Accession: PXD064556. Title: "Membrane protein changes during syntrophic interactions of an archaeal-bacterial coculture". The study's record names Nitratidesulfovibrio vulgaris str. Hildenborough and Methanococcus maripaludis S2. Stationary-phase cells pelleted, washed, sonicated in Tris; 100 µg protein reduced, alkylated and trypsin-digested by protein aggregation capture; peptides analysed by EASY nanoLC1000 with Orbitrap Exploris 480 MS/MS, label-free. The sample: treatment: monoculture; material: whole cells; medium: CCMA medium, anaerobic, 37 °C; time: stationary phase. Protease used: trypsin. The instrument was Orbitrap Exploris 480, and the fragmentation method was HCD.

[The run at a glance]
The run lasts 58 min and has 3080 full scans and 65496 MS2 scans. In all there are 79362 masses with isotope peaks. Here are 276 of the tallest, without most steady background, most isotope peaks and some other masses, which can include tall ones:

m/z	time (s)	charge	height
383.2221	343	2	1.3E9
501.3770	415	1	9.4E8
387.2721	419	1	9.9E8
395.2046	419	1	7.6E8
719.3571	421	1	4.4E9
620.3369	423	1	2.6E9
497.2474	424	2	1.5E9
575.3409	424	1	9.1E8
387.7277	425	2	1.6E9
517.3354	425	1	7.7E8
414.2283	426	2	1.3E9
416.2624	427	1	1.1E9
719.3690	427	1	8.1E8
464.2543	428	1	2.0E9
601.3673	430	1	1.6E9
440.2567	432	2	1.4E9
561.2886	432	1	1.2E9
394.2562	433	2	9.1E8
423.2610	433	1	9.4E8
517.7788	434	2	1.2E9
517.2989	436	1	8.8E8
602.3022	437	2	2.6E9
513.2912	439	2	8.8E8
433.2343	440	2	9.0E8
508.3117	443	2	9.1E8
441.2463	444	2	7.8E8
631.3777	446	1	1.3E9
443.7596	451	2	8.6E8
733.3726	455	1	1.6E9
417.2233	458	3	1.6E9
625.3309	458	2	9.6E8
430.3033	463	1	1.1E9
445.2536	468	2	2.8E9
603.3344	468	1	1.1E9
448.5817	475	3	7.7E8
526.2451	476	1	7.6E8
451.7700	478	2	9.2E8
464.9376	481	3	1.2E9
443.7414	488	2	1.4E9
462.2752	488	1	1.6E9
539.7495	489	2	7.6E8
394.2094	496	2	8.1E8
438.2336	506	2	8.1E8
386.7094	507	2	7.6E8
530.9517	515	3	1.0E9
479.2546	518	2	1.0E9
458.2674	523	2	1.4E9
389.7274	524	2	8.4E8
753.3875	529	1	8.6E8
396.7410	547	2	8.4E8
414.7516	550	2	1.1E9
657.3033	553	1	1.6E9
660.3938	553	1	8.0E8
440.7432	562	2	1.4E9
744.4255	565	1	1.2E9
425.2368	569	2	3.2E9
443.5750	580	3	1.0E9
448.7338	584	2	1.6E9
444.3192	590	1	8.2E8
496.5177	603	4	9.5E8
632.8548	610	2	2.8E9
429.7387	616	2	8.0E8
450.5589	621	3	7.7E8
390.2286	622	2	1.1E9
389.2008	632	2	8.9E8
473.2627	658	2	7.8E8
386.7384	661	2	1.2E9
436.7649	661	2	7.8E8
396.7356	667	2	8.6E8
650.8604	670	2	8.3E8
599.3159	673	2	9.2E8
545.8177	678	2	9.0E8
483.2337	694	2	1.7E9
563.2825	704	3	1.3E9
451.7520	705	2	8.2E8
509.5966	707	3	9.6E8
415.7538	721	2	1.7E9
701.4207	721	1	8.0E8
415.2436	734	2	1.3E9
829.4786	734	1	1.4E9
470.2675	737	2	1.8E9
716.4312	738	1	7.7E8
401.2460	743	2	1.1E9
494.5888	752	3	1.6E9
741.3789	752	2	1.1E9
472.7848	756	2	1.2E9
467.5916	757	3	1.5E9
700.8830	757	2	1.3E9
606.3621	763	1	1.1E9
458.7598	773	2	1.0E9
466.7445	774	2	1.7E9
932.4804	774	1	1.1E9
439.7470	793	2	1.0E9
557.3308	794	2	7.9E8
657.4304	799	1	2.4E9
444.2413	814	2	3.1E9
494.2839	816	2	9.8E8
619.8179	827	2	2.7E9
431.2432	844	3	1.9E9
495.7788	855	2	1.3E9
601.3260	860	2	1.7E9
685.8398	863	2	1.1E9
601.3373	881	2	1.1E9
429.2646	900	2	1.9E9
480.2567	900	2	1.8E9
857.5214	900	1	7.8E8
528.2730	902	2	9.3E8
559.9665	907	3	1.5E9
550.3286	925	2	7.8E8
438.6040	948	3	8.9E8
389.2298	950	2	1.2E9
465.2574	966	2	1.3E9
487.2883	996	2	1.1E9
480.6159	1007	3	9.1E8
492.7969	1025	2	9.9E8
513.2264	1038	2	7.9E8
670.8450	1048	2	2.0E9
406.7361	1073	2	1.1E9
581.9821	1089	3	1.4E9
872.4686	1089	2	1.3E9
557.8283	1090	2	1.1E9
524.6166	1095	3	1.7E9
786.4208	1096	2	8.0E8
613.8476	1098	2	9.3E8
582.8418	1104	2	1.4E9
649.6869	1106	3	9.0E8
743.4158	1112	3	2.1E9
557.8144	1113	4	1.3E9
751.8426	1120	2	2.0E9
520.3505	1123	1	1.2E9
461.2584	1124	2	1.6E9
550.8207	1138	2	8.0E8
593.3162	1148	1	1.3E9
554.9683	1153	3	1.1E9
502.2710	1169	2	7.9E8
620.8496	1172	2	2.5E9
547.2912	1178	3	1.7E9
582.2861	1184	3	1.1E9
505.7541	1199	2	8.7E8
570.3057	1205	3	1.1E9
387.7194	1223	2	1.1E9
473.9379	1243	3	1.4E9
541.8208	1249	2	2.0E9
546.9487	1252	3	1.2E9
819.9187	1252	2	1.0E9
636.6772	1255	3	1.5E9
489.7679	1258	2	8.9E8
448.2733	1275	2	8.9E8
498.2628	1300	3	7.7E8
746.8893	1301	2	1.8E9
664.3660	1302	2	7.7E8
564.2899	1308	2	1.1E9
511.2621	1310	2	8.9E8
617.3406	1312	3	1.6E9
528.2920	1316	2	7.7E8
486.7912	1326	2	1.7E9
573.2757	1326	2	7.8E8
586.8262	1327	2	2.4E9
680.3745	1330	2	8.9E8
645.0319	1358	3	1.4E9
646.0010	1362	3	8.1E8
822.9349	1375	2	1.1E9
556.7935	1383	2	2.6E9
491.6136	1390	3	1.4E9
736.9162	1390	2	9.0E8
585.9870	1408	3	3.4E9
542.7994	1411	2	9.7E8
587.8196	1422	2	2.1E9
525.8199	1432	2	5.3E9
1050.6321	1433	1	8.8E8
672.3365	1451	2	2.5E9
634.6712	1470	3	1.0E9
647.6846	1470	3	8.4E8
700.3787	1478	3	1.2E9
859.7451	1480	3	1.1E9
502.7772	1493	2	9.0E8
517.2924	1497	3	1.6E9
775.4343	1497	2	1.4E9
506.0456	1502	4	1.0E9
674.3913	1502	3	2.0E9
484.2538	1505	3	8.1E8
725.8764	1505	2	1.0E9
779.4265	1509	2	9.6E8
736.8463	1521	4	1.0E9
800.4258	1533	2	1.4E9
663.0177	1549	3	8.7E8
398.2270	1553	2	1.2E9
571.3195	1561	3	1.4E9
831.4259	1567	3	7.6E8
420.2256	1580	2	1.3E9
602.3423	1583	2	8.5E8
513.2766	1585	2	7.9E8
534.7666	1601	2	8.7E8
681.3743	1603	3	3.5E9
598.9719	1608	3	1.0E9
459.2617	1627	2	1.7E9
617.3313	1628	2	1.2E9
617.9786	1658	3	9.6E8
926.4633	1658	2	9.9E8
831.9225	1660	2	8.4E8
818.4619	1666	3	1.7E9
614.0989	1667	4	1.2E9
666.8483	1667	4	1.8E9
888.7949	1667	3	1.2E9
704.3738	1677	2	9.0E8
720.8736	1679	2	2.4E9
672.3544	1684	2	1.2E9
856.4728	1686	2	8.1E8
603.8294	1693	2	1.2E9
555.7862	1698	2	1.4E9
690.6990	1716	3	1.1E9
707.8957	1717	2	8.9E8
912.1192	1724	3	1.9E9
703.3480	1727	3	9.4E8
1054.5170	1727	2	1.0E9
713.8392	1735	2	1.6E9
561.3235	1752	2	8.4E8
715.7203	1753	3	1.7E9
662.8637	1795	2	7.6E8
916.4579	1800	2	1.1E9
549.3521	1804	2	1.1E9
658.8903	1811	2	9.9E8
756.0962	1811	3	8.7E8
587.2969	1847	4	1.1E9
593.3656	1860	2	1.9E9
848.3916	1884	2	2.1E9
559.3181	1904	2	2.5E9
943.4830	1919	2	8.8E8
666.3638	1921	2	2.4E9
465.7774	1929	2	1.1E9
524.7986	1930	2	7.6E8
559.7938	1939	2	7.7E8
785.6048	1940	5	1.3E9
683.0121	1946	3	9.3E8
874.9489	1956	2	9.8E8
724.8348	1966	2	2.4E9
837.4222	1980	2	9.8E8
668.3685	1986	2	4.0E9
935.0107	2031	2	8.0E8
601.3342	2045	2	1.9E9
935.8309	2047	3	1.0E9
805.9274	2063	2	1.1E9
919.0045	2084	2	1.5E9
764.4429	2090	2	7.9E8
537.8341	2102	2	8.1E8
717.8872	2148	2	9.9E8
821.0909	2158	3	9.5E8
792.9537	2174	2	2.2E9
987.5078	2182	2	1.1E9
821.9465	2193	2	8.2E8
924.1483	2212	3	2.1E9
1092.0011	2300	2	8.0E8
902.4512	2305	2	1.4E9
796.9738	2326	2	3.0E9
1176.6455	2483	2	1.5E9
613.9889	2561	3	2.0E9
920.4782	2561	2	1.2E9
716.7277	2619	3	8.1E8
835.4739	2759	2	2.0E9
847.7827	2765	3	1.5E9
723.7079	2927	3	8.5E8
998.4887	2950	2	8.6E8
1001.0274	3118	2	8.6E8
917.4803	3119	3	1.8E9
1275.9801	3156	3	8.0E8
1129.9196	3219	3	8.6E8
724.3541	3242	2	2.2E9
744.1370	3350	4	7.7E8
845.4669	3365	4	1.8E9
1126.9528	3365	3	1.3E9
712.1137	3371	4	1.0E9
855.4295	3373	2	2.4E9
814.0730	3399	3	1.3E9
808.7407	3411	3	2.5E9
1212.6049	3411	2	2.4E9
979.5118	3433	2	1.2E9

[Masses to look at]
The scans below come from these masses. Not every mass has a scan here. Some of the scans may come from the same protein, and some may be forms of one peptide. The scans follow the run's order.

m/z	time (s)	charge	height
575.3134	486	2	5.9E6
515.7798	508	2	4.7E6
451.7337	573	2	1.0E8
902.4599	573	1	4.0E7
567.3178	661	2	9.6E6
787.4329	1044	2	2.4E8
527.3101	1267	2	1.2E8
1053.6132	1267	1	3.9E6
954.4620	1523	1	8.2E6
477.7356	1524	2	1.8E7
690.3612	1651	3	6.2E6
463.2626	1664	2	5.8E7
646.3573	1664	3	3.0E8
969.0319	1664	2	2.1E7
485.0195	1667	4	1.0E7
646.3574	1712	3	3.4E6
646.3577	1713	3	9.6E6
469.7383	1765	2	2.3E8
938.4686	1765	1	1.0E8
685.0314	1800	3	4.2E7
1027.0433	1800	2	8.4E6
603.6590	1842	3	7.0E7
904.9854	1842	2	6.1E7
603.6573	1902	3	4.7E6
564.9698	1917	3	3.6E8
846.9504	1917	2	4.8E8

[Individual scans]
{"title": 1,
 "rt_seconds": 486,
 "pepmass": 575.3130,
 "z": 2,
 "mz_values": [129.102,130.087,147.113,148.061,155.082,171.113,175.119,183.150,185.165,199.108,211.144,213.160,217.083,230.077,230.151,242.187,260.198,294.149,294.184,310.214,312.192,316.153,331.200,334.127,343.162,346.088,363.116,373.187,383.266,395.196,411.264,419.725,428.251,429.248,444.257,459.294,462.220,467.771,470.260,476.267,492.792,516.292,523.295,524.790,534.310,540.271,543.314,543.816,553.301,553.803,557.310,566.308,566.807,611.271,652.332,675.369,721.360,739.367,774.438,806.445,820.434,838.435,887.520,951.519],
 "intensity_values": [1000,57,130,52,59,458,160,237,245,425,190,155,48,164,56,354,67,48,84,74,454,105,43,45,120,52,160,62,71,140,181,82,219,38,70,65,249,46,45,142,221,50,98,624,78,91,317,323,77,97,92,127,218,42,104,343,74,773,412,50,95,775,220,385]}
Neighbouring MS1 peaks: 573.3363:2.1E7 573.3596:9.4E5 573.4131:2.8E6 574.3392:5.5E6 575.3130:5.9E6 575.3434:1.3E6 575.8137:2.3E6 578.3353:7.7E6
Proposed peptide: TPIVSEKTM(+15.99)K
Conf.: firm, 99%
Not ruled out: none found
Source protein: Large ribosomal subunit protein uL23 (rpl23, Q6LX09)
Identified fragments:
147.113 y1
294.149 y2
395.196 y3
523.295 y4
652.332 y5
739.367 y6
838.435 y7
419.725 y7²⁺
951.519 y8
476.267 y8²⁺
524.790 y9²⁺
199.108 b2
312.192 b3
411.264 b4
129.102 y1-H2O
130.087 y1-NH3
230.151 y2-CH4SO
331.200 y3-CH4SO
459.294 y4-CH4SO
675.369 y6-CH4SO
721.360 y6-H2O
774.438 y7-CH4SO
887.520 y8-CH4SO
492.792 y9-CH4SO²⁺
294.184 b3-H2O
171.113 a2
383.266 a4
543.314 precursor-CH4SO²⁺
566.308 precursor-H2O²⁺
183.150 internal PI-CO
185.165 internal IV-CO
211.144 internal PI
213.160 internal IV
217.083 internal SE
310.214 internal PIV
316.153 internal VSE
543.816 precursor-CH4SO²⁺ iso1

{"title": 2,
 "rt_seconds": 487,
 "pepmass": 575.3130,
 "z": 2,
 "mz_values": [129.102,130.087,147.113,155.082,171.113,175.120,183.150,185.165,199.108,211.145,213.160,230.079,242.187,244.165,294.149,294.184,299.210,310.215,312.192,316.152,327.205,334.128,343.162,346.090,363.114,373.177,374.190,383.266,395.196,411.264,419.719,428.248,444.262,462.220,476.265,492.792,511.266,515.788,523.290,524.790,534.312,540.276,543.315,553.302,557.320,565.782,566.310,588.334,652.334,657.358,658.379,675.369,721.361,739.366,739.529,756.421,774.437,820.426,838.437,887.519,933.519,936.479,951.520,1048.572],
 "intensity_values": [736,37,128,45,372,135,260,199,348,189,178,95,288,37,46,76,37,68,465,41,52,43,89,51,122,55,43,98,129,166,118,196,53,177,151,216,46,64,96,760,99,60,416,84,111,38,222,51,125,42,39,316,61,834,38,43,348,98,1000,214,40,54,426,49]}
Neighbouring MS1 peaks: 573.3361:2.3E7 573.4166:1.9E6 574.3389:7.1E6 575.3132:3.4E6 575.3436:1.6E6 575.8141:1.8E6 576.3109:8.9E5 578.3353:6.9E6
Same precursor as scan 1 and at about the same time. The peaks in common include that scan's y4, y5, y6, y7, y7²⁺, y8, y8²⁺ and y9²⁺.
Proposed peptide: TPIVSEKTM(+15.99)K
Conf.: firm, 99%
Not ruled out: none found
Source protein: Large ribosomal subunit protein uL23 (rpl23, Q6LX09)
Identified fragments:
147.113 y1
294.149 y2
395.196 y3
523.290 y4
652.334 y5
739.366 y6
838.437 y7
419.719 y7²⁺
951.520 y8
476.265 y8²⁺
1048.572 y9
524.790 y9²⁺
199.108 b2
312.192 b3
411.264 b4
129.102 y1-H2O
130.087 y1-NH3
588.334 y5-CH4SO
675.369 y6-CH4SO
721.361 y6-H2O
774.437 y7-CH4SO
820.426 y7-H2O
887.519 y8-CH4SO
444.262 y8-CH4SO²⁺
492.792 y9-CH4SO²⁺
515.788 y9-H2O²⁺
294.184 b3-H2O
171.113 a2
383.266 a4
543.315 precursor-CH4SO²⁺
566.310 precursor-H2O²⁺
183.150 internal PI-CO
185.165 internal IV-CO
211.145 internal PI
213.160 internal IV
310.215 internal PIV
316.152 internal VSE

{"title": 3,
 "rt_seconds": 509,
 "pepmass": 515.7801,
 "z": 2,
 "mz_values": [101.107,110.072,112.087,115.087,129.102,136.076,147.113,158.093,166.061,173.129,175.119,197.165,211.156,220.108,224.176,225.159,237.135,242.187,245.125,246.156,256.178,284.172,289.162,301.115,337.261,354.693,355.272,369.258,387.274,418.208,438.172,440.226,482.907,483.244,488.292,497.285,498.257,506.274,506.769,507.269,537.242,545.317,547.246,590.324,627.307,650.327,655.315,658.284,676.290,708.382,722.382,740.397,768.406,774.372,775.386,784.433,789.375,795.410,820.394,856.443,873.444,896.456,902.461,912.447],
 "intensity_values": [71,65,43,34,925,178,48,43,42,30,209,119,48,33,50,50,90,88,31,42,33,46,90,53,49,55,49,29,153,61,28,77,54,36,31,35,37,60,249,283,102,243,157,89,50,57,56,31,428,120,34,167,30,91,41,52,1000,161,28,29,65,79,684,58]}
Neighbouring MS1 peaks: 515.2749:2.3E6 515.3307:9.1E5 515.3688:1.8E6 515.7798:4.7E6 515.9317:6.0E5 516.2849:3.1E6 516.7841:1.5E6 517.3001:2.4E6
Proposed peptide: KLIEEENR
Conf.: firm, 99%
Not ruled out: none found
Source protein: Large ribosomal subunit protein uL23 (rpl23, Q6LX09)
Identified fragments:
175.119 y1
289.162 y2
418.208 y3
547.246 y4
676.290 y5
789.375 y6
902.461 y7
242.187 b2
355.272 b3
856.443 b7
158.093 y1-NH3
658.284 y5-H2O
224.176 b2-H2O
225.159 b2-NH3
337.261 b3-H2O
101.107 a1
507.269 precursor-NH3²⁺
112.087 imm(R-NH3)

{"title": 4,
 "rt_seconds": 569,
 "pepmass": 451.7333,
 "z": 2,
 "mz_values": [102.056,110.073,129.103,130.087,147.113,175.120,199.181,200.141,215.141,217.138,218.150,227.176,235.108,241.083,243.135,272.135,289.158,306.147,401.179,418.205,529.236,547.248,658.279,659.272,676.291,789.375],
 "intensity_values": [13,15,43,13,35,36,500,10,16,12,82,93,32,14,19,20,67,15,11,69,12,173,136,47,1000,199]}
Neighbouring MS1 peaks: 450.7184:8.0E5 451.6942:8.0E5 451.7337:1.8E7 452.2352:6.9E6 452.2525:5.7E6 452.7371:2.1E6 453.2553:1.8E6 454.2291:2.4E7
Compared with scan 3, this peptide measures about 128.09 Da lighter. Recurring here: scan 3's y1, y3, y4, y5 and y6. Shifted by that mass: that scan's b3 to 227.176 (b2 here).
Proposed peptide: LIEEENR
Conf.: firm, 99%
Not ruled out: none found
Source protein: Large ribosomal subunit protein uL23 (rpl23, Q6LX09)
Identified fragments:
175.120 y1
418.205 y3
547.248 y4
676.291 y5
789.375 y6
227.176 b2
272.135 y2-NH3
401.179 y3-NH3
529.236 y4-H2O
658.279 y5-H2O
199.181 a2
215.141 internal IE-CO
243.135 internal IE
102.056 imm(E)

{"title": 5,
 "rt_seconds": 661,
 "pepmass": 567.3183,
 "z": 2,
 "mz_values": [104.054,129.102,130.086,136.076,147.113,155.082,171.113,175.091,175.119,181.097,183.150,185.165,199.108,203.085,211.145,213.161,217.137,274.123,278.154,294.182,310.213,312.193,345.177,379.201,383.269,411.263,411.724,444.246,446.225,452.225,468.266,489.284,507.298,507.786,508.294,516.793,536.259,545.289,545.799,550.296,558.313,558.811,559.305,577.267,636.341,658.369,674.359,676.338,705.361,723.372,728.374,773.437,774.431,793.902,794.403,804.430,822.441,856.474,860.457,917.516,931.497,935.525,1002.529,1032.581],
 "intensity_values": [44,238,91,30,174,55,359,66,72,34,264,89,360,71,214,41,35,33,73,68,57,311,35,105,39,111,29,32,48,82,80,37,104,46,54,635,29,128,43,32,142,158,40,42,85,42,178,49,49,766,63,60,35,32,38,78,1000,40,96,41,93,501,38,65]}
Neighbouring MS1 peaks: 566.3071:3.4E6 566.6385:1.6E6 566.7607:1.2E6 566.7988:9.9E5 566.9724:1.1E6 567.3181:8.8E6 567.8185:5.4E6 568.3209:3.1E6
Against scan 1, the neutral mass is about 15.99 Da lighter. Shared peaks include scan 1's b2, b3, b4 and y1. Shifted by that mass: scan 1's y2 to 278.154, y3 to 379.201, y4 to 507.298, y5 to 636.341, y6 to 723.372.
Proposed peptide: TPIVSEKTMK
Conf.: firm, 99%
Not ruled out: none found
Source protein: Large ribosomal subunit protein uL23 (rpl23, Q6LX09)
Identified fragments:
147.113 y1
278.154 y2
379.201 y3
507.298 y4
636.341 y5
723.372 y6
822.441 y7
411.724 y7²⁺
935.525 y8
468.266 y8²⁺
1032.581 y9
516.793 y9²⁺
199.108 b2
312.193 b3
411.263 b4
856.474 b8
129.102 y1-H2O
130.086 y1-NH3
489.284 y4-H2O
705.361 y6-H2O
804.430 y7-H2O
917.516 y8-H2O
507.786 y9-H2O²⁺
181.097 b2-H2O
294.182 b3-H2O
171.113 a2
383.269 a4
558.313 precursor-H2O²⁺
183.150 internal PI-CO
185.165 internal IV-CO
211.145 internal PI
213.161 internal IV
310.213 internal PIV
345.177 internal SEK
444.246 internal VSEK
446.225 internal SEKT
104.054 imm(M)
558.811 precursor-H2O²⁺ iso1

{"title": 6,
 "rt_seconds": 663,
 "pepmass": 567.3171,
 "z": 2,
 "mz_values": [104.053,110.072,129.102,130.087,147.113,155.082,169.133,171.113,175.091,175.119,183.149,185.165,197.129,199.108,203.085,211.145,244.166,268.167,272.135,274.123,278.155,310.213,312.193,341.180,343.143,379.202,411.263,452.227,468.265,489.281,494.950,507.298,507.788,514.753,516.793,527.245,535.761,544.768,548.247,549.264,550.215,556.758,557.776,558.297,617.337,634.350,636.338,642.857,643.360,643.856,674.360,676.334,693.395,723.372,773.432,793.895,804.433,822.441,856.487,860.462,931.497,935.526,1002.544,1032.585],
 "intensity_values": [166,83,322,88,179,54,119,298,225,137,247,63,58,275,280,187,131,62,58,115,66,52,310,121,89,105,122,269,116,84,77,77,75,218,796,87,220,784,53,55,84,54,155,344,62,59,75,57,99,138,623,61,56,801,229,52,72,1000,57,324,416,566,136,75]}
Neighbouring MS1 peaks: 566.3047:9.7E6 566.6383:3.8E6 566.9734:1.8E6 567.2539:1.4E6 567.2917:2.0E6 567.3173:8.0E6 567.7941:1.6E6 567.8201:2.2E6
The same precursor as scan 5 and at about the same time. Recurring here: scan 5's y4, y5, y6, y7, y8, y8²⁺, y9 and y9²⁺.
Proposed peptide: TPIVSEKTMK
Conf.: firm, 99%
Not ruled out: none found
Source protein: Large ribosomal subunit protein uL23 (rpl23, Q6LX09)
Identified fragments:
147.113 y1
278.155 y2
379.202 y3
507.298 y4
636.338 y5
723.372 y6
822.441 y7
935.526 y8
468.265 y8²⁺
1032.585 y9
516.793 y9²⁺
199.108 b2
312.193 b3
411.263 b4
856.487 b8
129.102 y1-H2O
130.087 y1-NH3
804.433 y7-H2O
507.788 y9-H2O²⁺
171.113 a2
183.149 internal PI-CO
211.145 internal PI
310.213 internal PIV
104.053 imm(M)

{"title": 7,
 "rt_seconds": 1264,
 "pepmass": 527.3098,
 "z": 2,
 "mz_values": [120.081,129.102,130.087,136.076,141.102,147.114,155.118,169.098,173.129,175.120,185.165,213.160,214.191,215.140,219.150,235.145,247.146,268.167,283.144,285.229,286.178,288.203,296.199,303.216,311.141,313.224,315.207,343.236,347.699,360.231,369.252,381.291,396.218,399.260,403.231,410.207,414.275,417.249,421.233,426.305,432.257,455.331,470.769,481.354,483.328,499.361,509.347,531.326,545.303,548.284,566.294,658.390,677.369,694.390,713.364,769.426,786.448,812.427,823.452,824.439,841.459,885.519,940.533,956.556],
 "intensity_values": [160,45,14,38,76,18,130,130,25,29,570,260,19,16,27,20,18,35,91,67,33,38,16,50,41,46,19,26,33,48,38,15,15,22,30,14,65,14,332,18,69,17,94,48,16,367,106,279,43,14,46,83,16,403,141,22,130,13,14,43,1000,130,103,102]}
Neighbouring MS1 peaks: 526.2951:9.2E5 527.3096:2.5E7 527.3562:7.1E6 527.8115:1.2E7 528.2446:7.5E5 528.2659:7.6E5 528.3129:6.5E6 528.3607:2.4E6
Proposed peptide: LVFYVERK
Conf.: firm, 99%
Not ruled out: none found
Source protein: Large ribosomal subunit protein uL23 (rpl23, Q6LX09)
Identified fragments:
147.114 y1
303.216 y2
432.257 y3
531.326 y4
694.390 y5
347.699 y5²⁺
841.459 y6
421.233 y6²⁺
940.533 y7
470.769 y7²⁺
213.160 b2
360.231 b3
129.102 y1-H2O
130.087 y1-NH3
677.369 y5-NH3
823.452 y6-H2O
824.439 y6-NH3
185.165 a2
219.150 internal VF-CO
247.146 internal VF
283.144 internal FY-CO
311.141 internal FY
410.207 internal VFY
548.284 internal YVER
120.081 imm(F)
136.076 imm(Y)

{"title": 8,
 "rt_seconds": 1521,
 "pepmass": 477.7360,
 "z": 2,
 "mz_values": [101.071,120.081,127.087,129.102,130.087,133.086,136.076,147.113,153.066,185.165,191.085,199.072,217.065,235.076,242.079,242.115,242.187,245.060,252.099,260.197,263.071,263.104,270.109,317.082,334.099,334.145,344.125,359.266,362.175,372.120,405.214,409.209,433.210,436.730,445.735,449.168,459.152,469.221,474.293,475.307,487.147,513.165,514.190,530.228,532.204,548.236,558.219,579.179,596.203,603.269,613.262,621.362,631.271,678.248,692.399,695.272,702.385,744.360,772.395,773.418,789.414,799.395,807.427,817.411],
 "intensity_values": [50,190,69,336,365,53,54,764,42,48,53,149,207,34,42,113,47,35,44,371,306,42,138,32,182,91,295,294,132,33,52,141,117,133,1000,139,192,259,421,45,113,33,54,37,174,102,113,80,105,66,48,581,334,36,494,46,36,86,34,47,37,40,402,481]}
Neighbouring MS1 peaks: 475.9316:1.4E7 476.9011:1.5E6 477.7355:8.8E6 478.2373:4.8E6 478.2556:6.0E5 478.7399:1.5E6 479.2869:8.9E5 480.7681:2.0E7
Proposed peptide: M(+15.99)DAFDVIK
Conf.: firm, 99%
Not ruled out: none found
Source protein: Large ribosomal subunit protein uL23 (rpl23, Q6LX09)
Identified fragments:
147.113 y1
260.197 y2
359.266 y3
474.293 y4
621.362 y5
692.399 y6
807.427 y7
263.071 b2
596.203 b5
695.272 b6
129.102 y1-H2O
130.087 y1-NH3
242.187 y2-H2O
789.414 y7-H2O
199.072 b2-CH4SO
245.060 b2-H2O
270.109 b3-CH4SO
532.204 b5-CH4SO
631.271 b6-CH4SO
744.360 b7-CH4SO
235.076 a2
445.735 precursor-CH4SO²⁺
469.221 precursor-NH3²⁺
263.104 internal FD
362.175 internal FDV
433.210 internal AFDV
449.168 internal DAFD
120.081 imm(F)

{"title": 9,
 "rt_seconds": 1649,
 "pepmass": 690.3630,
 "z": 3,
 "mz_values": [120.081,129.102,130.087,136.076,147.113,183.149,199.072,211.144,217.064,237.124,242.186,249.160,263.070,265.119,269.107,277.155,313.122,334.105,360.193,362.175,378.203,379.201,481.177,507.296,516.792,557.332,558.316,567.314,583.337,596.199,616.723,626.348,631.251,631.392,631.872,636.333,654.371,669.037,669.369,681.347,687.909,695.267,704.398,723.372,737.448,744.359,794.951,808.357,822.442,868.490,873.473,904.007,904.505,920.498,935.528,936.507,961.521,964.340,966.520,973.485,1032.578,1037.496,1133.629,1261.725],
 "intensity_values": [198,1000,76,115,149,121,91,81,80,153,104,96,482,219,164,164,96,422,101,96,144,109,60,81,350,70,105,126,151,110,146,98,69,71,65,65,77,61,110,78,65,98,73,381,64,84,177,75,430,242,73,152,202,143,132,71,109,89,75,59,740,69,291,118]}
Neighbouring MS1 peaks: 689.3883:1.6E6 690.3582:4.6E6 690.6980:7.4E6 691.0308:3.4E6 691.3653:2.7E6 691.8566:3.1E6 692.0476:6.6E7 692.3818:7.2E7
Compared with scan 8, this peptide measures about 1114.61 Da heavier. Shared peaks include scan 8's b2, b5, b6 and y1.
Proposed peptide: M(+15.99)DAFDVIKTPIVSEKTMK
Conf.: firm, 99%
Not ruled out: none found
Source protein: Large ribosomal subunit protein uL23 (rpl23, Q6LX09)
Identified fragments:
147.113 y1
379.201 y3
507.296 y4
636.333 y5
723.372 y6
822.442 y7
935.528 y8
1032.578 y9
516.792 y9²⁺
1133.629 y10
567.314 y10²⁺
1261.725 y11
687.909 y12²⁺
737.448 y13²⁺
794.951 y14²⁺
868.490 y15²⁺
904.007 y16²⁺
961.521 y17²⁺
263.070 b2
334.105 b3
481.177 b4
596.199 b5
695.267 b6
808.357 b7
1037.496 b9
129.102 y1-H2O
130.087 y1-NH3
362.175 y3-NH3
558.316 y10-H2O²⁺
199.072 b2-CH4SO
744.359 b7-CH4SO
183.149 internal PI-CO
211.144 internal PI
242.186 internal IK
120.081 imm(F)
904.505 y16²⁺ iso1

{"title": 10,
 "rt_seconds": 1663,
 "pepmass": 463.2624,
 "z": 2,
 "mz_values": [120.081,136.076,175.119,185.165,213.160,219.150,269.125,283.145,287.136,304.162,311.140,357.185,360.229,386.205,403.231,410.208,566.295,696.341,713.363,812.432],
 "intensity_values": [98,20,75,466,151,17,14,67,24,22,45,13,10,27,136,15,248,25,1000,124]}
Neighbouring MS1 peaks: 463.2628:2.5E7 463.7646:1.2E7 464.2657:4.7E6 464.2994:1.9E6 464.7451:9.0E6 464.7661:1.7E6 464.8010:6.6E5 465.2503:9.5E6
Relative to scan 7, the neutral mass is about 128.09 Da lighter. Recurring here: scan 7's b2 and b3. Moved by the same mass: that scan's y2 to 175.119 (y1 here), y3 to 304.162 (y2 here), y4 to 403.231 (y3 here), y5 to 566.295 (y4 here), y6 to 713.363 (y5 here).
Proposed peptide: LVFYVER
Conf.: firm, 99%
Not ruled out: none found
Source protein: Large ribosomal subunit protein uL23 (rpl23, Q6LX09)
Identified fragments:
175.119 y1
304.162 y2
403.231 y3
566.295 y4
713.363 y5
357.185 y5²⁺
812.432 y6
213.160 b2
360.229 b3
287.136 y2-NH3
386.205 y3-NH3
696.341 y5-NH3
185.165 a2
283.145 internal FY-CO
311.140 internal FY
410.208 internal VFY
120.081 imm(F)
136.076 imm(Y)

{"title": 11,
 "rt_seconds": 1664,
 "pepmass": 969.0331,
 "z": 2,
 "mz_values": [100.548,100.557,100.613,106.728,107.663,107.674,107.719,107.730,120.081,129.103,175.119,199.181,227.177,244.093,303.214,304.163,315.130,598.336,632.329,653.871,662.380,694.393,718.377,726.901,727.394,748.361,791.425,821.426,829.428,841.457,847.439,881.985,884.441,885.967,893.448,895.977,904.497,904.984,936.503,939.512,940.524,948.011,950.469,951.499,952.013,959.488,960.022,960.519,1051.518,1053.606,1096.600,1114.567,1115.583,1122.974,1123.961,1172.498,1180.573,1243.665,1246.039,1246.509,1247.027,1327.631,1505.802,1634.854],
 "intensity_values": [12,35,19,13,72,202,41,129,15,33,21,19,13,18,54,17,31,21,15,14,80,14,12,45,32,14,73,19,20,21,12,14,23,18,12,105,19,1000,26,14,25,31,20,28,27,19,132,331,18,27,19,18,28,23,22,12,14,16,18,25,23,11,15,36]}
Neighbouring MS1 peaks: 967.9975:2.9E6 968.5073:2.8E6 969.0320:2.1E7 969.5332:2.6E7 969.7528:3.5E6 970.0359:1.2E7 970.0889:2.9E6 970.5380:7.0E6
Compared with scan 7, this peptide measures about 883.45 Da heavier. Shared peaks include that scan's y2, y5, y6 and y7. Shifted by that mass: scan 7's b2 to 1096.600 (b9 here), b3 to 1243.665 (b10 here).
Proposed peptide: LIEEENRLVFYVERK
Conf.: firm, 99%
Not ruled out: none found
Source protein: Large ribosomal subunit protein uL23 (rpl23, Q6LX09)
Identified fragments:
303.214 y2
694.393 y5
841.457 y6
940.524 y7
1053.606 y8
662.380 y10²⁺
726.901 y11²⁺
791.425 y12²⁺
227.177 b2
884.441 b7
1096.600 b9
1243.665 b10
1505.802 b12
1634.854 b13
895.977 b14²⁺
129.103 y1-H2O
653.871 y10-NH3²⁺
847.439 y13-NH3²⁺
199.181 a2
960.022 precursor-H2O²⁺
960.519 precursor-NH3²⁺
120.081 imm(F)

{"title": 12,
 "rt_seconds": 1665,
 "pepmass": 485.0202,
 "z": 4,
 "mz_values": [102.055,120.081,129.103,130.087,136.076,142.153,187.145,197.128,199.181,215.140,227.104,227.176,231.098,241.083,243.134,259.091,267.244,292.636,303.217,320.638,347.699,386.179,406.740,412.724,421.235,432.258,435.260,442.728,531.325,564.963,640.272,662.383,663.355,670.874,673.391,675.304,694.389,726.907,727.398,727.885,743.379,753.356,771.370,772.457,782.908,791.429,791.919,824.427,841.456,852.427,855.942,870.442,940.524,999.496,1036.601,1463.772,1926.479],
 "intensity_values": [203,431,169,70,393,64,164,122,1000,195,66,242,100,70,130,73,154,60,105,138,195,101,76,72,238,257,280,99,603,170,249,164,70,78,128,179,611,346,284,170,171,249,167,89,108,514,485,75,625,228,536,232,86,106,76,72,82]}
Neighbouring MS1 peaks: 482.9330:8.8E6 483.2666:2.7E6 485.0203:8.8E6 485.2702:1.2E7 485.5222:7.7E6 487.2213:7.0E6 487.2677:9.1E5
Same neutral mass as scan 11, in a different charge state and at about the same time. Shared peaks include scan 11's b2, y2, y5, y6, y7, y10²⁺, y11²⁺ and y12²⁺.
Proposed peptide: LIEEENRLVFYVERK
Conf.: firm, 99%
Not ruled out: none found
Source protein: Large ribosomal subunit protein uL23 (rpl23, Q6LX09)
Identified fragments:
303.217 y2
432.258 y3
531.325 y4
694.389 y5
347.699 y5²⁺
841.456 y6
421.235 y6²⁺
940.524 y7
662.383 y10²⁺
726.907 y11²⁺
791.429 y12²⁺
855.942 y13²⁺
227.176 b2
442.728 b7²⁺
129.103 y1-H2O
130.087 y1-NH3
824.427 y6-NH3
412.724 y6-NH3²⁺
1036.601 y8-NH3
782.908 y12-NH3²⁺
199.181 a2
215.140 internal IE-CO
231.098 internal EE-CO
241.083 internal EE-H2O
243.134 internal IE
259.091 internal EE
102.055 imm(E)
120.081 imm(F)
136.076 imm(Y)

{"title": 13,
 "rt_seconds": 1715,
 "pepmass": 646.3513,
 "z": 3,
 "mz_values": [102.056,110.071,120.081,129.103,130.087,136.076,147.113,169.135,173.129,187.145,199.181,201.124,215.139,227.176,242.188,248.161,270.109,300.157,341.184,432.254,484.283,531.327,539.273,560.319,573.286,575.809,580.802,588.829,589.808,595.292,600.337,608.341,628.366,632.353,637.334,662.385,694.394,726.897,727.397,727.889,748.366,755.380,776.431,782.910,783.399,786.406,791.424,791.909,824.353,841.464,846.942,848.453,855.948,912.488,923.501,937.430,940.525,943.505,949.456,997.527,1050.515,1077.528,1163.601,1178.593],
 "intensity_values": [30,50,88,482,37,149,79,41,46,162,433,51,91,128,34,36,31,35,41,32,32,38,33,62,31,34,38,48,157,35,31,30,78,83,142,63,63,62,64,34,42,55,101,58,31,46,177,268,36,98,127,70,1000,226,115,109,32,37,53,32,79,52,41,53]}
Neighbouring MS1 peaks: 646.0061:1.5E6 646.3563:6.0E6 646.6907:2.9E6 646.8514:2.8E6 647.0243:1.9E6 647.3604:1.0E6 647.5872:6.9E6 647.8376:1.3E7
The same neutral mass as scan 11, at another charge. Shared peaks include that scan's b2, y5, y6, y7, y10²⁺, y11²⁺ and y12²⁺.
Proposed peptide: LIEEENRLVFYVERK
Conf.: good, 90%
Not ruled out: none found
Source protein: Large ribosomal subunit protein uL23 (rpl23, Q6LX09)
Identified fragments:
147.113 y1
432.254 y3
531.327 y4
694.394 y5
841.464 y6
940.525 y7
662.385 y10²⁺
726.897 y11²⁺
791.424 y12²⁺
855.948 y13²⁺
912.488 y14²⁺
227.176 b2
997.527 b8
129.103 y1-H2O
130.087 y1-NH3
923.501 y7-NH3
782.910 y12-NH3²⁺
846.942 y13-H2O²⁺
199.181 a2
102.056 imm(E)
120.081 imm(F)
136.076 imm(Y)
727.397 y11²⁺ iso1

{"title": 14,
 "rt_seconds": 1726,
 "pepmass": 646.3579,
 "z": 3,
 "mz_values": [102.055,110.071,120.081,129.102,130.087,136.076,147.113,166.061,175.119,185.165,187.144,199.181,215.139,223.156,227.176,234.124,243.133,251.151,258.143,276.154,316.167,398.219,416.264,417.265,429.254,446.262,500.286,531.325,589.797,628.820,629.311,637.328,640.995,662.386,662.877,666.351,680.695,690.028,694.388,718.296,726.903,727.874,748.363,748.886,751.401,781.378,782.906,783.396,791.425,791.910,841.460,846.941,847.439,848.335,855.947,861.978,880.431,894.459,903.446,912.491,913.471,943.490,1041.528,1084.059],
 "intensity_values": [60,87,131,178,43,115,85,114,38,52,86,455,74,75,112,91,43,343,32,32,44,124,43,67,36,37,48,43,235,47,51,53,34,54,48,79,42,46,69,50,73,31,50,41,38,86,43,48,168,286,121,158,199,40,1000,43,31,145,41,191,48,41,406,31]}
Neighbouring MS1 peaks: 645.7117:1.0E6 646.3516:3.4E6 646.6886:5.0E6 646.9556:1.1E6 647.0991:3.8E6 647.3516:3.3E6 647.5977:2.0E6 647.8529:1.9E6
Same neutral mass as scan 12, at another charge. Recurring here: that scan's b2, y4, y5, y6, y10²⁺, y11²⁺, y12²⁺ and y13²⁺.
Proposed peptide: LIEEENRLVFYVERK
Conf.: firm, 99%
Not ruled out: none found
Source protein: Large ribosomal subunit protein uL23 (rpl23, Q6LX09)
Identified fragments:
147.113 y1
531.325 y4
694.388 y5
841.460 y6
662.386 y10²⁺
726.903 y11²⁺
791.425 y12²⁺
855.947 y13²⁺
912.491 y14²⁺
227.176 b2
129.102 y1-H2O
130.087 y1-NH3
782.906 y12-NH3²⁺
846.941 y13-H2O²⁺
847.439 y13-NH3²⁺
199.181 a2
215.139 internal IE-CO
243.133 internal IE
102.055 imm(E)
120.081 imm(F)
136.076 imm(Y)
Probable second peptide in the scan: LHFLDGYGLEK (2+, m/z 646.34): b2 251.151, y2 276.154, b3 398.219, y4 446.262, y6 666.351, y7 781.378, y8 894.459, y9 1041.528

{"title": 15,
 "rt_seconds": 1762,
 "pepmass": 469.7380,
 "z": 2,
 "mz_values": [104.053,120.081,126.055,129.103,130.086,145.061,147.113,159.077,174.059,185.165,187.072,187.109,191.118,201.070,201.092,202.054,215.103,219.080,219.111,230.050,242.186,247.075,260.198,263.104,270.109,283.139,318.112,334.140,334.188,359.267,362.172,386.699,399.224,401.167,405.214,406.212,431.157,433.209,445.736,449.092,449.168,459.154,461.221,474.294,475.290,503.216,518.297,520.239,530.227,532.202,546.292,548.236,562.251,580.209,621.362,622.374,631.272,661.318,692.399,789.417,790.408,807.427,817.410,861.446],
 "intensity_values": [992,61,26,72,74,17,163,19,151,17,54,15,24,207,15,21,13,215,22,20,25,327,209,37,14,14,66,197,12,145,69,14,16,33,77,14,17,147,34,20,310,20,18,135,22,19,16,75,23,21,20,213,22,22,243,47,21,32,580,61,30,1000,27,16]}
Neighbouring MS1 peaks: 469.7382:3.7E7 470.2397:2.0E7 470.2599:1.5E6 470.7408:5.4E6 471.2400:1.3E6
Compared with scan 8, this peptide measures about 16.00 Da lighter. Recurring here: that scan's y1, y2, y3, y4, y5, y6 and y7. Shifted by that mass: that scan's b2 to 247.075, b5 to 580.209.
Proposed peptide: MDAFDVIK
Conf.: firm, 99%
Not ruled out: none found
Source protein: Large ribosomal subunit protein uL23 (rpl23, Q6LX09)
Identified fragments:
147.113 y1
260.198 y2
359.267 y3
474.294 y4
621.362 y5
692.399 y6
807.427 y7
247.075 b2
318.112 b3
580.209 b5
129.103 y1-H2O
130.086 y1-NH3
242.186 y2-H2O
789.417 y7-H2O
219.080 a2
461.221 precursor-NH3²⁺
159.077 internal DA-CO
187.072 internal DA
187.109 internal DV-CO
191.118 internal AF-CO
215.103 internal DV
219.111 internal AF
263.104 internal FD
334.140 internal DAF
362.172 internal FDV
433.209 internal AFDV
449.168 internal DAFD
104.053 imm(M)
120.081 imm(F)

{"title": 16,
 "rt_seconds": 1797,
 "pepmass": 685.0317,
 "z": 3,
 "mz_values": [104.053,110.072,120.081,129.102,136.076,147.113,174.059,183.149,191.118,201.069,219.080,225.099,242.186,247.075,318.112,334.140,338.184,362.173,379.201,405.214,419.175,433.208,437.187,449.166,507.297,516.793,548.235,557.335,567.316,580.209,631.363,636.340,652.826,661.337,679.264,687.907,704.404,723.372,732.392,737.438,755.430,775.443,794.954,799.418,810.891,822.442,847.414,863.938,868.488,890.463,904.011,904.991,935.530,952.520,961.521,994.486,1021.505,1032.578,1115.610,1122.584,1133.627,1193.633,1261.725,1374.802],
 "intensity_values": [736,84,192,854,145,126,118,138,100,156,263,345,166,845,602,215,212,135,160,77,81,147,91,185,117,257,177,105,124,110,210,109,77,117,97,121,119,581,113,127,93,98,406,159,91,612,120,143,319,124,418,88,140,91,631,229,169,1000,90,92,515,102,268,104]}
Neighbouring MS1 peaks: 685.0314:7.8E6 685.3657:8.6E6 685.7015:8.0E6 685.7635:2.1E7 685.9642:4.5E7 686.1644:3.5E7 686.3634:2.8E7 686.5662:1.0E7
Against scan 9, this peptide measures about 15.99 Da lighter. Shared peaks include that scan's y10²⁺, y11, y12²⁺, y13²⁺, y14²⁺, y15²⁺, y16²⁺ and y17²⁺. Shifted by that mass: that scan's b2 to 247.075, b3 to 318.112, b5 to 580.209, b9 to 1021.505.
Proposed peptide: MDAFDVIKTPIVSEKTMK
Conf.: firm, 99%
Not ruled out: none found
Source protein: Large ribosomal subunit protein uL23 (rpl23, Q6LX09)
Identified fragments:
147.113 y1
379.201 y3
507.297 y4
636.340 y5
723.372 y6
822.442 y7
935.530 y8
1032.578 y9
516.793 y9²⁺
1133.627 y10
567.316 y10²⁺
1261.725 y11
631.363 y11²⁺
1374.802 y12
687.907 y12²⁺
737.438 y13²⁺
794.954 y14²⁺
868.488 y15²⁺
904.011 y16²⁺
961.521 y17²⁺
247.075 b2
318.112 b3
580.209 b5
1021.505 b9
129.102 y1-H2O
362.173 y3-NH3
1115.610 y10-H2O
952.520 y17-H2O²⁺
219.080 a2
242.186 internal IK
334.140 internal DAF
433.208 internal AFDV
449.166 internal DAFD
104.053 imm(M)
120.081 imm(F)

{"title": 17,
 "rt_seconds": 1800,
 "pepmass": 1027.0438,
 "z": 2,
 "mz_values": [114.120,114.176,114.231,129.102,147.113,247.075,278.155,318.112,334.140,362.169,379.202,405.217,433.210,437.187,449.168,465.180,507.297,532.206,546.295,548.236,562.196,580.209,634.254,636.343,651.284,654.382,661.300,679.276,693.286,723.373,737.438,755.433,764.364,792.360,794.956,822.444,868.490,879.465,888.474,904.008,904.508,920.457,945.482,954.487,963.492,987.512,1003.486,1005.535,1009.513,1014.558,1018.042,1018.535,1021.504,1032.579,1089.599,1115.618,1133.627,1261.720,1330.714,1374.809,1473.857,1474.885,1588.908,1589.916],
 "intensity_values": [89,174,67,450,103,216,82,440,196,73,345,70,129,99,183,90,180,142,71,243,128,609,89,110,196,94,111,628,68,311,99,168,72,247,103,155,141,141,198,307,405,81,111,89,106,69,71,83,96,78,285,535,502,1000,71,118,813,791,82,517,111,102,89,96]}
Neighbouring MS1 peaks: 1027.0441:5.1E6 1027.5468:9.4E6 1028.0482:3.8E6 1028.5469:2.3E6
The same neutral mass as scan 16, in a different charge state and at about the same time. Shared peaks include that scan's y9, y10, y11, y12, y13²⁺, y14²⁺, y15²⁺ and y16²⁺.
Proposed peptide: MDAFDVIKTPIVSEKTMK
Conf.: firm, 99%
Not ruled out: none found
Source protein: Large ribosomal subunit protein uL23 (rpl23, Q6LX09)
Identified fragments:
147.113 y1
278.155 y2
379.202 y3
507.297 y4
636.343 y5
723.373 y6
822.444 y7
1032.579 y9
1133.627 y10
1261.720 y11
1374.809 y12
737.438 y13²⁺
1588.908 y14
794.956 y14²⁺
868.490 y15²⁺
904.008 y16²⁺
247.075 b2
318.112 b3
465.180 b4
580.209 b5
679.276 b6
792.360 b7
920.457 b8
1021.504 b9
1330.714 b12
888.474 b16²⁺
129.102 y1-H2O
1115.618 y10-H2O
562.196 b5-H2O
1003.486 b9-H2O
879.465 b16-H2O²⁺
945.482 b17-NH3²⁺
437.187 a4
651.284 a6
764.364 a7
1018.042 precursor-H2O²⁺
1018.535 precursor-NH3²⁺
334.140 internal DAF
362.169 internal FDV
433.210 internal AFDV
449.168 internal DAFD
654.382 internal PIVSEK
904.508 y16²⁺ iso1
1589.916 y14 iso1

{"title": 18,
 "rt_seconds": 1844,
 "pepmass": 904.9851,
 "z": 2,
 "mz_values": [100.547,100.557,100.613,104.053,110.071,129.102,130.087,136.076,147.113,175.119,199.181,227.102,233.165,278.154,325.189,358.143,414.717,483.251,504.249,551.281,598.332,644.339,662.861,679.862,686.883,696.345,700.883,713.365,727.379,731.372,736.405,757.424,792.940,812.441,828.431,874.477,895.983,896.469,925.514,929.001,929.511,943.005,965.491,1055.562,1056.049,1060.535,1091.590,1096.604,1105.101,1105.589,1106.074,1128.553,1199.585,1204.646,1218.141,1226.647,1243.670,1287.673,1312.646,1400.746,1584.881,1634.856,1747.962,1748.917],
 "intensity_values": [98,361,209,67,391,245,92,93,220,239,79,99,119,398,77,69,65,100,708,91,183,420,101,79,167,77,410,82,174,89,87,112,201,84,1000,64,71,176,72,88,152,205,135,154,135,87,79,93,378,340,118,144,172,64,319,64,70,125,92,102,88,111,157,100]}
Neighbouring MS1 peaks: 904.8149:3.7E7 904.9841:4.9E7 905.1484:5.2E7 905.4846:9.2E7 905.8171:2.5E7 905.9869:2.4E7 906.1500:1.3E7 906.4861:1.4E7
Against scan 13, this peptide measures about 128.08 Da lighter. Shifted by that mass, divided by the ion's charge: that scan's y7 to 812.441 (y6 here), y10²⁺ to 598.332 (y9²⁺ here), y11²⁺ to 662.861 (y10²⁺ here), y12²⁺ to 727.379 (y11²⁺ here).
Proposed peptide: LIEEENRLVFYVER
Conf.: firm, 99%
Not ruled out: none found
Source protein: Large ribosomal subunit protein uL23 (rpl23, Q6LX09)
Identified fragments:
175.119 y1
713.365 y5
812.441 y6
925.514 y7
598.332 y9²⁺
662.861 y10²⁺
727.379 y11²⁺
1096.604 b9
1243.670 b10
1634.856 b13
696.345 y5-NH3
1226.647 b10-NH3
199.181 a2
895.983 precursor-H2O²⁺
896.469 precursor-NH3²⁺
136.076 imm(Y)
Probable second peptide in the scan: IFKDLGRDDLNIIAYHPGAVPEMK (3+, m/z 904.81): y1 147.113, y2 278.154, y4 504.249, y8 828.431, y9 965.491, y10 1128.553, y11 1199.585, b11 1287.673, b14 1584.881

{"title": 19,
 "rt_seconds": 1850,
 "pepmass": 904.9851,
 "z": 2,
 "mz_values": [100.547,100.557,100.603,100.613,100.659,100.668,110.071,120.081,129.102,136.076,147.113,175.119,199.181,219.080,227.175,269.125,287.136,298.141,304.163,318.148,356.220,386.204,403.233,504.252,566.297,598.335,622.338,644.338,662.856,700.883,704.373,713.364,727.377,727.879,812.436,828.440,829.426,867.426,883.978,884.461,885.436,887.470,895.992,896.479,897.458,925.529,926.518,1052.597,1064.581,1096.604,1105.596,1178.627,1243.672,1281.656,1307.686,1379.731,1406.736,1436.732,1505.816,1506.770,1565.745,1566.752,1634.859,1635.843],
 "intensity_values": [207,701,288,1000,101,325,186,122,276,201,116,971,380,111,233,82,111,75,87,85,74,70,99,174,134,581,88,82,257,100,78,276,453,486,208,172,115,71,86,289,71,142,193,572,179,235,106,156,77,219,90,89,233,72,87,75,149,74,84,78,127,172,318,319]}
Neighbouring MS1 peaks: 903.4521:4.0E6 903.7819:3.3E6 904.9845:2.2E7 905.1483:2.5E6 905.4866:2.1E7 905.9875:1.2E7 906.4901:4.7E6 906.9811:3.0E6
The same precursor as scan 18 and at about the same time. The peaks in common include that scan's b13, y1, y5, y6, y7, y9²⁺, y10²⁺ and y11²⁺.
Proposed peptide: LIEEENRLVFYVER
Conf.: firm, 99%
Not ruled out: none found
Source protein: Large ribosomal subunit protein uL23 (rpl23, Q6LX09)
Identified fragments:
175.119 y1
304.163 y2
403.233 y3
566.297 y4
713.364 y5
812.436 y6
925.529 y7
598.335 y9²⁺
662.856 y10²⁺
727.377 y11²⁺
227.175 b2
356.220 b3
884.461 b7
1096.604 b9
1243.672 b10
622.338 b10²⁺
1406.736 b11
1505.816 b12
1634.859 b13
287.136 y2-NH3
386.204 y3-NH3
1064.581 y8-NH3
1178.627 y9-NH3
1307.686 y10-NH3
1436.732 y11-NH3
867.426 b7-NH3
199.181 a2
896.479 precursor-NH3²⁺
120.081 imm(F)
136.076 imm(Y)
727.879 y11²⁺ iso1

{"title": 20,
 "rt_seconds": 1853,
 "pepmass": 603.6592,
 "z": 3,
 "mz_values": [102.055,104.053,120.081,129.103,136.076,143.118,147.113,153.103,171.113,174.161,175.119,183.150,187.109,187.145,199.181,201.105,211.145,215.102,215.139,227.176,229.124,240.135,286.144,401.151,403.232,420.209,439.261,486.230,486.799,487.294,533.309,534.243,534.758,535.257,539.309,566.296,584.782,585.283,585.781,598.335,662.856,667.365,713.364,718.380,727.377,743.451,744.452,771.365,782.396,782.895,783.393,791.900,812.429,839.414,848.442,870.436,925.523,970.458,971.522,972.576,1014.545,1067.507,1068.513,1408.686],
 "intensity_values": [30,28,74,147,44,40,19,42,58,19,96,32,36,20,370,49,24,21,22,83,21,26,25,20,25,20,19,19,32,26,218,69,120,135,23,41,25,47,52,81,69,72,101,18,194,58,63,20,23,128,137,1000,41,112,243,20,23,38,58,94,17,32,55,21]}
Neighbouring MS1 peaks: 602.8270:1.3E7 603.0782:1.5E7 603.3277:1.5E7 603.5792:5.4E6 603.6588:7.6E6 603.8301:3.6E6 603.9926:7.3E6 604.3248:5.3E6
The same neutral mass as scan 18, in a different charge state and at about the same time. The peaks in common include that scan's y1, y5, y6, y7, y9²⁺, y10²⁺ and y11²⁺.
Proposed peptide: LIEEENRLVFYVER
Conf.: firm, 99%
Not ruled out: none found
Source protein: Large ribosomal subunit protein uL23 (rpl23, Q6LX09)
Identified fragments:
175.119 y1
403.232 y3
566.296 y4
713.364 y5
812.429 y6
925.523 y7
598.335 y9²⁺
662.856 y10²⁺
727.377 y11²⁺
791.900 y12²⁺
848.442 y13²⁺
227.176 b2
782.895 y12-H2O²⁺
783.393 y12-NH3²⁺
199.181 a2
102.055 imm(E)
120.081 imm(F)
136.076 imm(Y)

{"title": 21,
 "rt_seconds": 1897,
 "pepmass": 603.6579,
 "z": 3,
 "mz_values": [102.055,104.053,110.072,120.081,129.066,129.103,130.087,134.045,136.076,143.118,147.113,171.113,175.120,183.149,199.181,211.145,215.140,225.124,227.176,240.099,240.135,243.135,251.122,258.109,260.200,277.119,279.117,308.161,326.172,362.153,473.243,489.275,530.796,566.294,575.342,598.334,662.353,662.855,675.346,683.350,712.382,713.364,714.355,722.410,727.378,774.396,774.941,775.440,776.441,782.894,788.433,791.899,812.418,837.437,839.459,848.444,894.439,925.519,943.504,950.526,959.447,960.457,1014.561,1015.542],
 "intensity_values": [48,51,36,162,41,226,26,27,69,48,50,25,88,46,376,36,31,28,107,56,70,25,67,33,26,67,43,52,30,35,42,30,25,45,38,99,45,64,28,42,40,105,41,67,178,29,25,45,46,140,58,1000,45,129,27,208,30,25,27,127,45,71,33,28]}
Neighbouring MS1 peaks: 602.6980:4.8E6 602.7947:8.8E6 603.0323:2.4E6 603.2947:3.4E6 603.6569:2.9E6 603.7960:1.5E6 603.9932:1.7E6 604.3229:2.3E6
The same neutral mass as scan 18, in a different charge state. Recurring here: scan 18's y1, y5, y7, y9²⁺, y10²⁺ and y11²⁺.
Proposed peptide: LIEEENRLVFYVER
Conf.: firm, 99%
Not ruled out: none found
Source protein: Large ribosomal subunit protein uL23 (rpl23, Q6LX09)
Identified fragments:
175.120 y1
566.294 y4
713.364 y5
925.519 y7
598.334 y9²⁺
662.855 y10²⁺
727.378 y11²⁺
791.899 y12²⁺
848.444 y13²⁺
227.176 b2
782.894 y12-H2O²⁺
199.181 a2
215.140 internal IE-CO
225.124 internal IE-H2O
243.135 internal IE
102.055 imm(E)
120.081 imm(F)
136.076 imm(Y)

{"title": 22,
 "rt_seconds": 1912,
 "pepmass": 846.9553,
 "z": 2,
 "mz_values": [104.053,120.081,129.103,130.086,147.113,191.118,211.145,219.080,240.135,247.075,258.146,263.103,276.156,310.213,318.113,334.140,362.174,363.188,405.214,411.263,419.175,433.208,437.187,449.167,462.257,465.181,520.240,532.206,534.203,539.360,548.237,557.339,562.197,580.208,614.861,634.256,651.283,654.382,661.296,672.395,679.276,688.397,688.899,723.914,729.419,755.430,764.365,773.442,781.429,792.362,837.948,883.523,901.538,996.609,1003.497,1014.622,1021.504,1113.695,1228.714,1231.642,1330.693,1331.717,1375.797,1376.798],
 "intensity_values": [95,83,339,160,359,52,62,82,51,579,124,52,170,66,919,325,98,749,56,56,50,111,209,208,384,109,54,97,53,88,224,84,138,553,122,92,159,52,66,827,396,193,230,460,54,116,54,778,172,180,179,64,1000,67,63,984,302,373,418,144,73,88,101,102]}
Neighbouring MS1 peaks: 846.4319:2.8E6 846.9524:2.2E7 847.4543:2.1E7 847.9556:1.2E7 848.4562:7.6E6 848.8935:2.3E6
Relative to scan 17, the neutral mass is about 360.18 Da lighter. The peaks in common include scan 17's b2, b3, b4, b5, b6, b7, b9 and y1. Shifted by that mass: scan 17's y6 to 363.188 (y3 here), y7 to 462.257 (y4 here), y9 to 672.395 (y6 here), y10 to 773.442 (y7 here), y11 to 901.538 (y8 here).
Proposed peptide: MDAFDVIKTPIVSEK
Conf.: firm, 99%
Not ruled out: none found
Source protein: Large ribosomal subunit protein uL23 (rpl23, Q6LX09)
Identified fragments:
147.113 y1
276.156 y2
363.188 y3
462.257 y4
672.395 y6
773.442 y7
901.538 y8
1014.622 y9
1113.695 y10
1228.714 y11
614.861 y11²⁺
1375.797 y12
688.397 y12²⁺
723.914 y13²⁺
781.429 y14²⁺
247.075 b2
318.113 b3
465.181 b4
580.208 b5
679.276 b6
792.362 b7
1021.504 b9
1231.642 b11
129.103 y1-H2O
130.086 y1-NH3
258.146 y2-H2O
654.382 y6-H2O
755.430 y7-H2O
883.523 y8-H2O
996.609 y9-H2O
562.197 b5-H2O
1003.497 b9-H2O
219.080 a2
437.187 a4
651.283 a6
764.365 a7
837.948 precursor-H2O²⁺
211.145 internal PI
263.103 internal FD
310.213 internal PIV
334.140 internal DAF
362.174 internal FDV
411.263 internal TPIV
433.208 internal AFDV
449.167 internal DAFD
104.053 imm(M)
120.081 imm(F)
688.899 y12²⁺ iso1
1376.798 y12 iso1

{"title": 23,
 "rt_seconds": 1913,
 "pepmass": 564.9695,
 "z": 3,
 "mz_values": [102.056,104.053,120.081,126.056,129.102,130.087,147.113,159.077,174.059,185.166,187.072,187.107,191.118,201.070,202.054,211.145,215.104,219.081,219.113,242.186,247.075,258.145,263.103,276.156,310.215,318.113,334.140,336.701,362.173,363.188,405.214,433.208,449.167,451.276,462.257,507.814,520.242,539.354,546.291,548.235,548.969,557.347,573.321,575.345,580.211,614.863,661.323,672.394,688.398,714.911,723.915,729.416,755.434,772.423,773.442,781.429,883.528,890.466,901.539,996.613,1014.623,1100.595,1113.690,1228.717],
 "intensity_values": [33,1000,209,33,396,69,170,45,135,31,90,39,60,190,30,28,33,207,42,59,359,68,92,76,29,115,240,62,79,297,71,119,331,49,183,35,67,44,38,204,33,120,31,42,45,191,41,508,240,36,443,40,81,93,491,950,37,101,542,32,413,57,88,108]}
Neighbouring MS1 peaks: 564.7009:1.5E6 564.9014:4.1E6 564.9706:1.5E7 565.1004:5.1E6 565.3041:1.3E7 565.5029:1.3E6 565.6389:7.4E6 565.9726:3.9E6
The same neutral mass as scan 22, at another charge and at about the same time. The peaks in common include scan 22's y8, y9, y10, y11, y11²⁺, y12²⁺, y13²⁺ and y14²⁺.
Proposed peptide: MDAFDVIKTPIVSEK
Conf.: firm, 99%
Not ruled out: none found
Source protein: Large ribosomal subunit protein uL23 (rpl23, Q6LX09)
Identified fragments:
147.113 y1
276.156 y2
363.188 y3
462.257 y4
575.345 y5
672.394 y6
336.701 y6²⁺
773.442 y7
901.539 y8
451.276 y8²⁺
1014.623 y9
507.814 y9²⁺
1113.690 y10
557.347 y10²⁺
1228.717 y11
614.863 y11²⁺
688.398 y12²⁺
723.915 y13²⁺
781.429 y14²⁺
247.075 b2
318.113 b3
580.211 b5
129.102 y1-H2O
130.087 y1-NH3
258.145 y2-H2O
755.434 y7-H2O
883.528 y8-H2O
996.613 y9-H2O
714.911 y13-H2O²⁺
772.423 y14-H2O²⁺
219.081 a2
159.077 internal DA-CO
187.072 internal DA
187.107 internal VS
191.118 internal AF-CO
211.145 internal PI
215.104 internal DV
219.113 internal AF
242.186 internal IK
263.103 internal FD
310.215 internal PIV
334.140 internal DAF
362.173 internal FDV
433.208 internal AFDV
449.167 internal DAFD
102.056 imm(E)
104.053 imm(M)
120.081 imm(F)

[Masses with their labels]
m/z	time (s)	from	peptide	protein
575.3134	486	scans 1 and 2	TPIVSEKTM(+15.99)K	rpl23
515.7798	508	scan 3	KLIEEENR	rpl23
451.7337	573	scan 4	LIEEENR	rpl23
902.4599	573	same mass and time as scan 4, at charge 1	LIEEENR	rpl23
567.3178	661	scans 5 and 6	TPIVSEKTMK	rpl23
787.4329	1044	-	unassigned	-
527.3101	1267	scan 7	LVFYVERK	rpl23
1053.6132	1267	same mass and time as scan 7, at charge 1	LVFYVERK	rpl23
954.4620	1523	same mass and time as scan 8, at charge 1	M(+15.99)DAFDVIK	rpl23
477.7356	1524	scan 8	M(+15.99)DAFDVIK	rpl23
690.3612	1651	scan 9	M(+15.99)DAFDVIKTPIVSEKTMK	rpl23
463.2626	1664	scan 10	LVFYVER	rpl23
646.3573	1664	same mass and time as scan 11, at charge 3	LIEEENRLVFYVERK	rpl23
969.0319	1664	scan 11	LIEEENRLVFYVERK	rpl23
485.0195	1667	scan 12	LIEEENRLVFYVERK	rpl23
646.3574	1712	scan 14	LIEEENRLVFYVERK	rpl23
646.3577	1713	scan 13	LIEEENRLVFYVERK	rpl23
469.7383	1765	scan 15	MDAFDVIK	rpl23
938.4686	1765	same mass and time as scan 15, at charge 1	MDAFDVIK	rpl23
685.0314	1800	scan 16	MDAFDVIKTPIVSEKTMK	rpl23
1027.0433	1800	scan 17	MDAFDVIKTPIVSEKTMK	rpl23
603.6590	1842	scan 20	LIEEENRLVFYVER	rpl23
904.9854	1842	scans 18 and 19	LIEEENRLVFYVER	rpl23
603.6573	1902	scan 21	LIEEENRLVFYVER	rpl23
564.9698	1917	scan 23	MDAFDVIKTPIVSEK	rpl23
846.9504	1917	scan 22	MDAFDVIKTPIVSEK	rpl23

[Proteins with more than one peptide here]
- Scans 1, 2, 3, 4, 5, 6, 7, 8, 9, 10, 11, 12, 13, 14, 15, 16, 17, 18, 19, 20, 21, 22 and 23: 10 peptides of Large ribosomal subunit protein uL23 (rpl23, Q6LX09). These scans cover residues 1-33 of its 86 residues.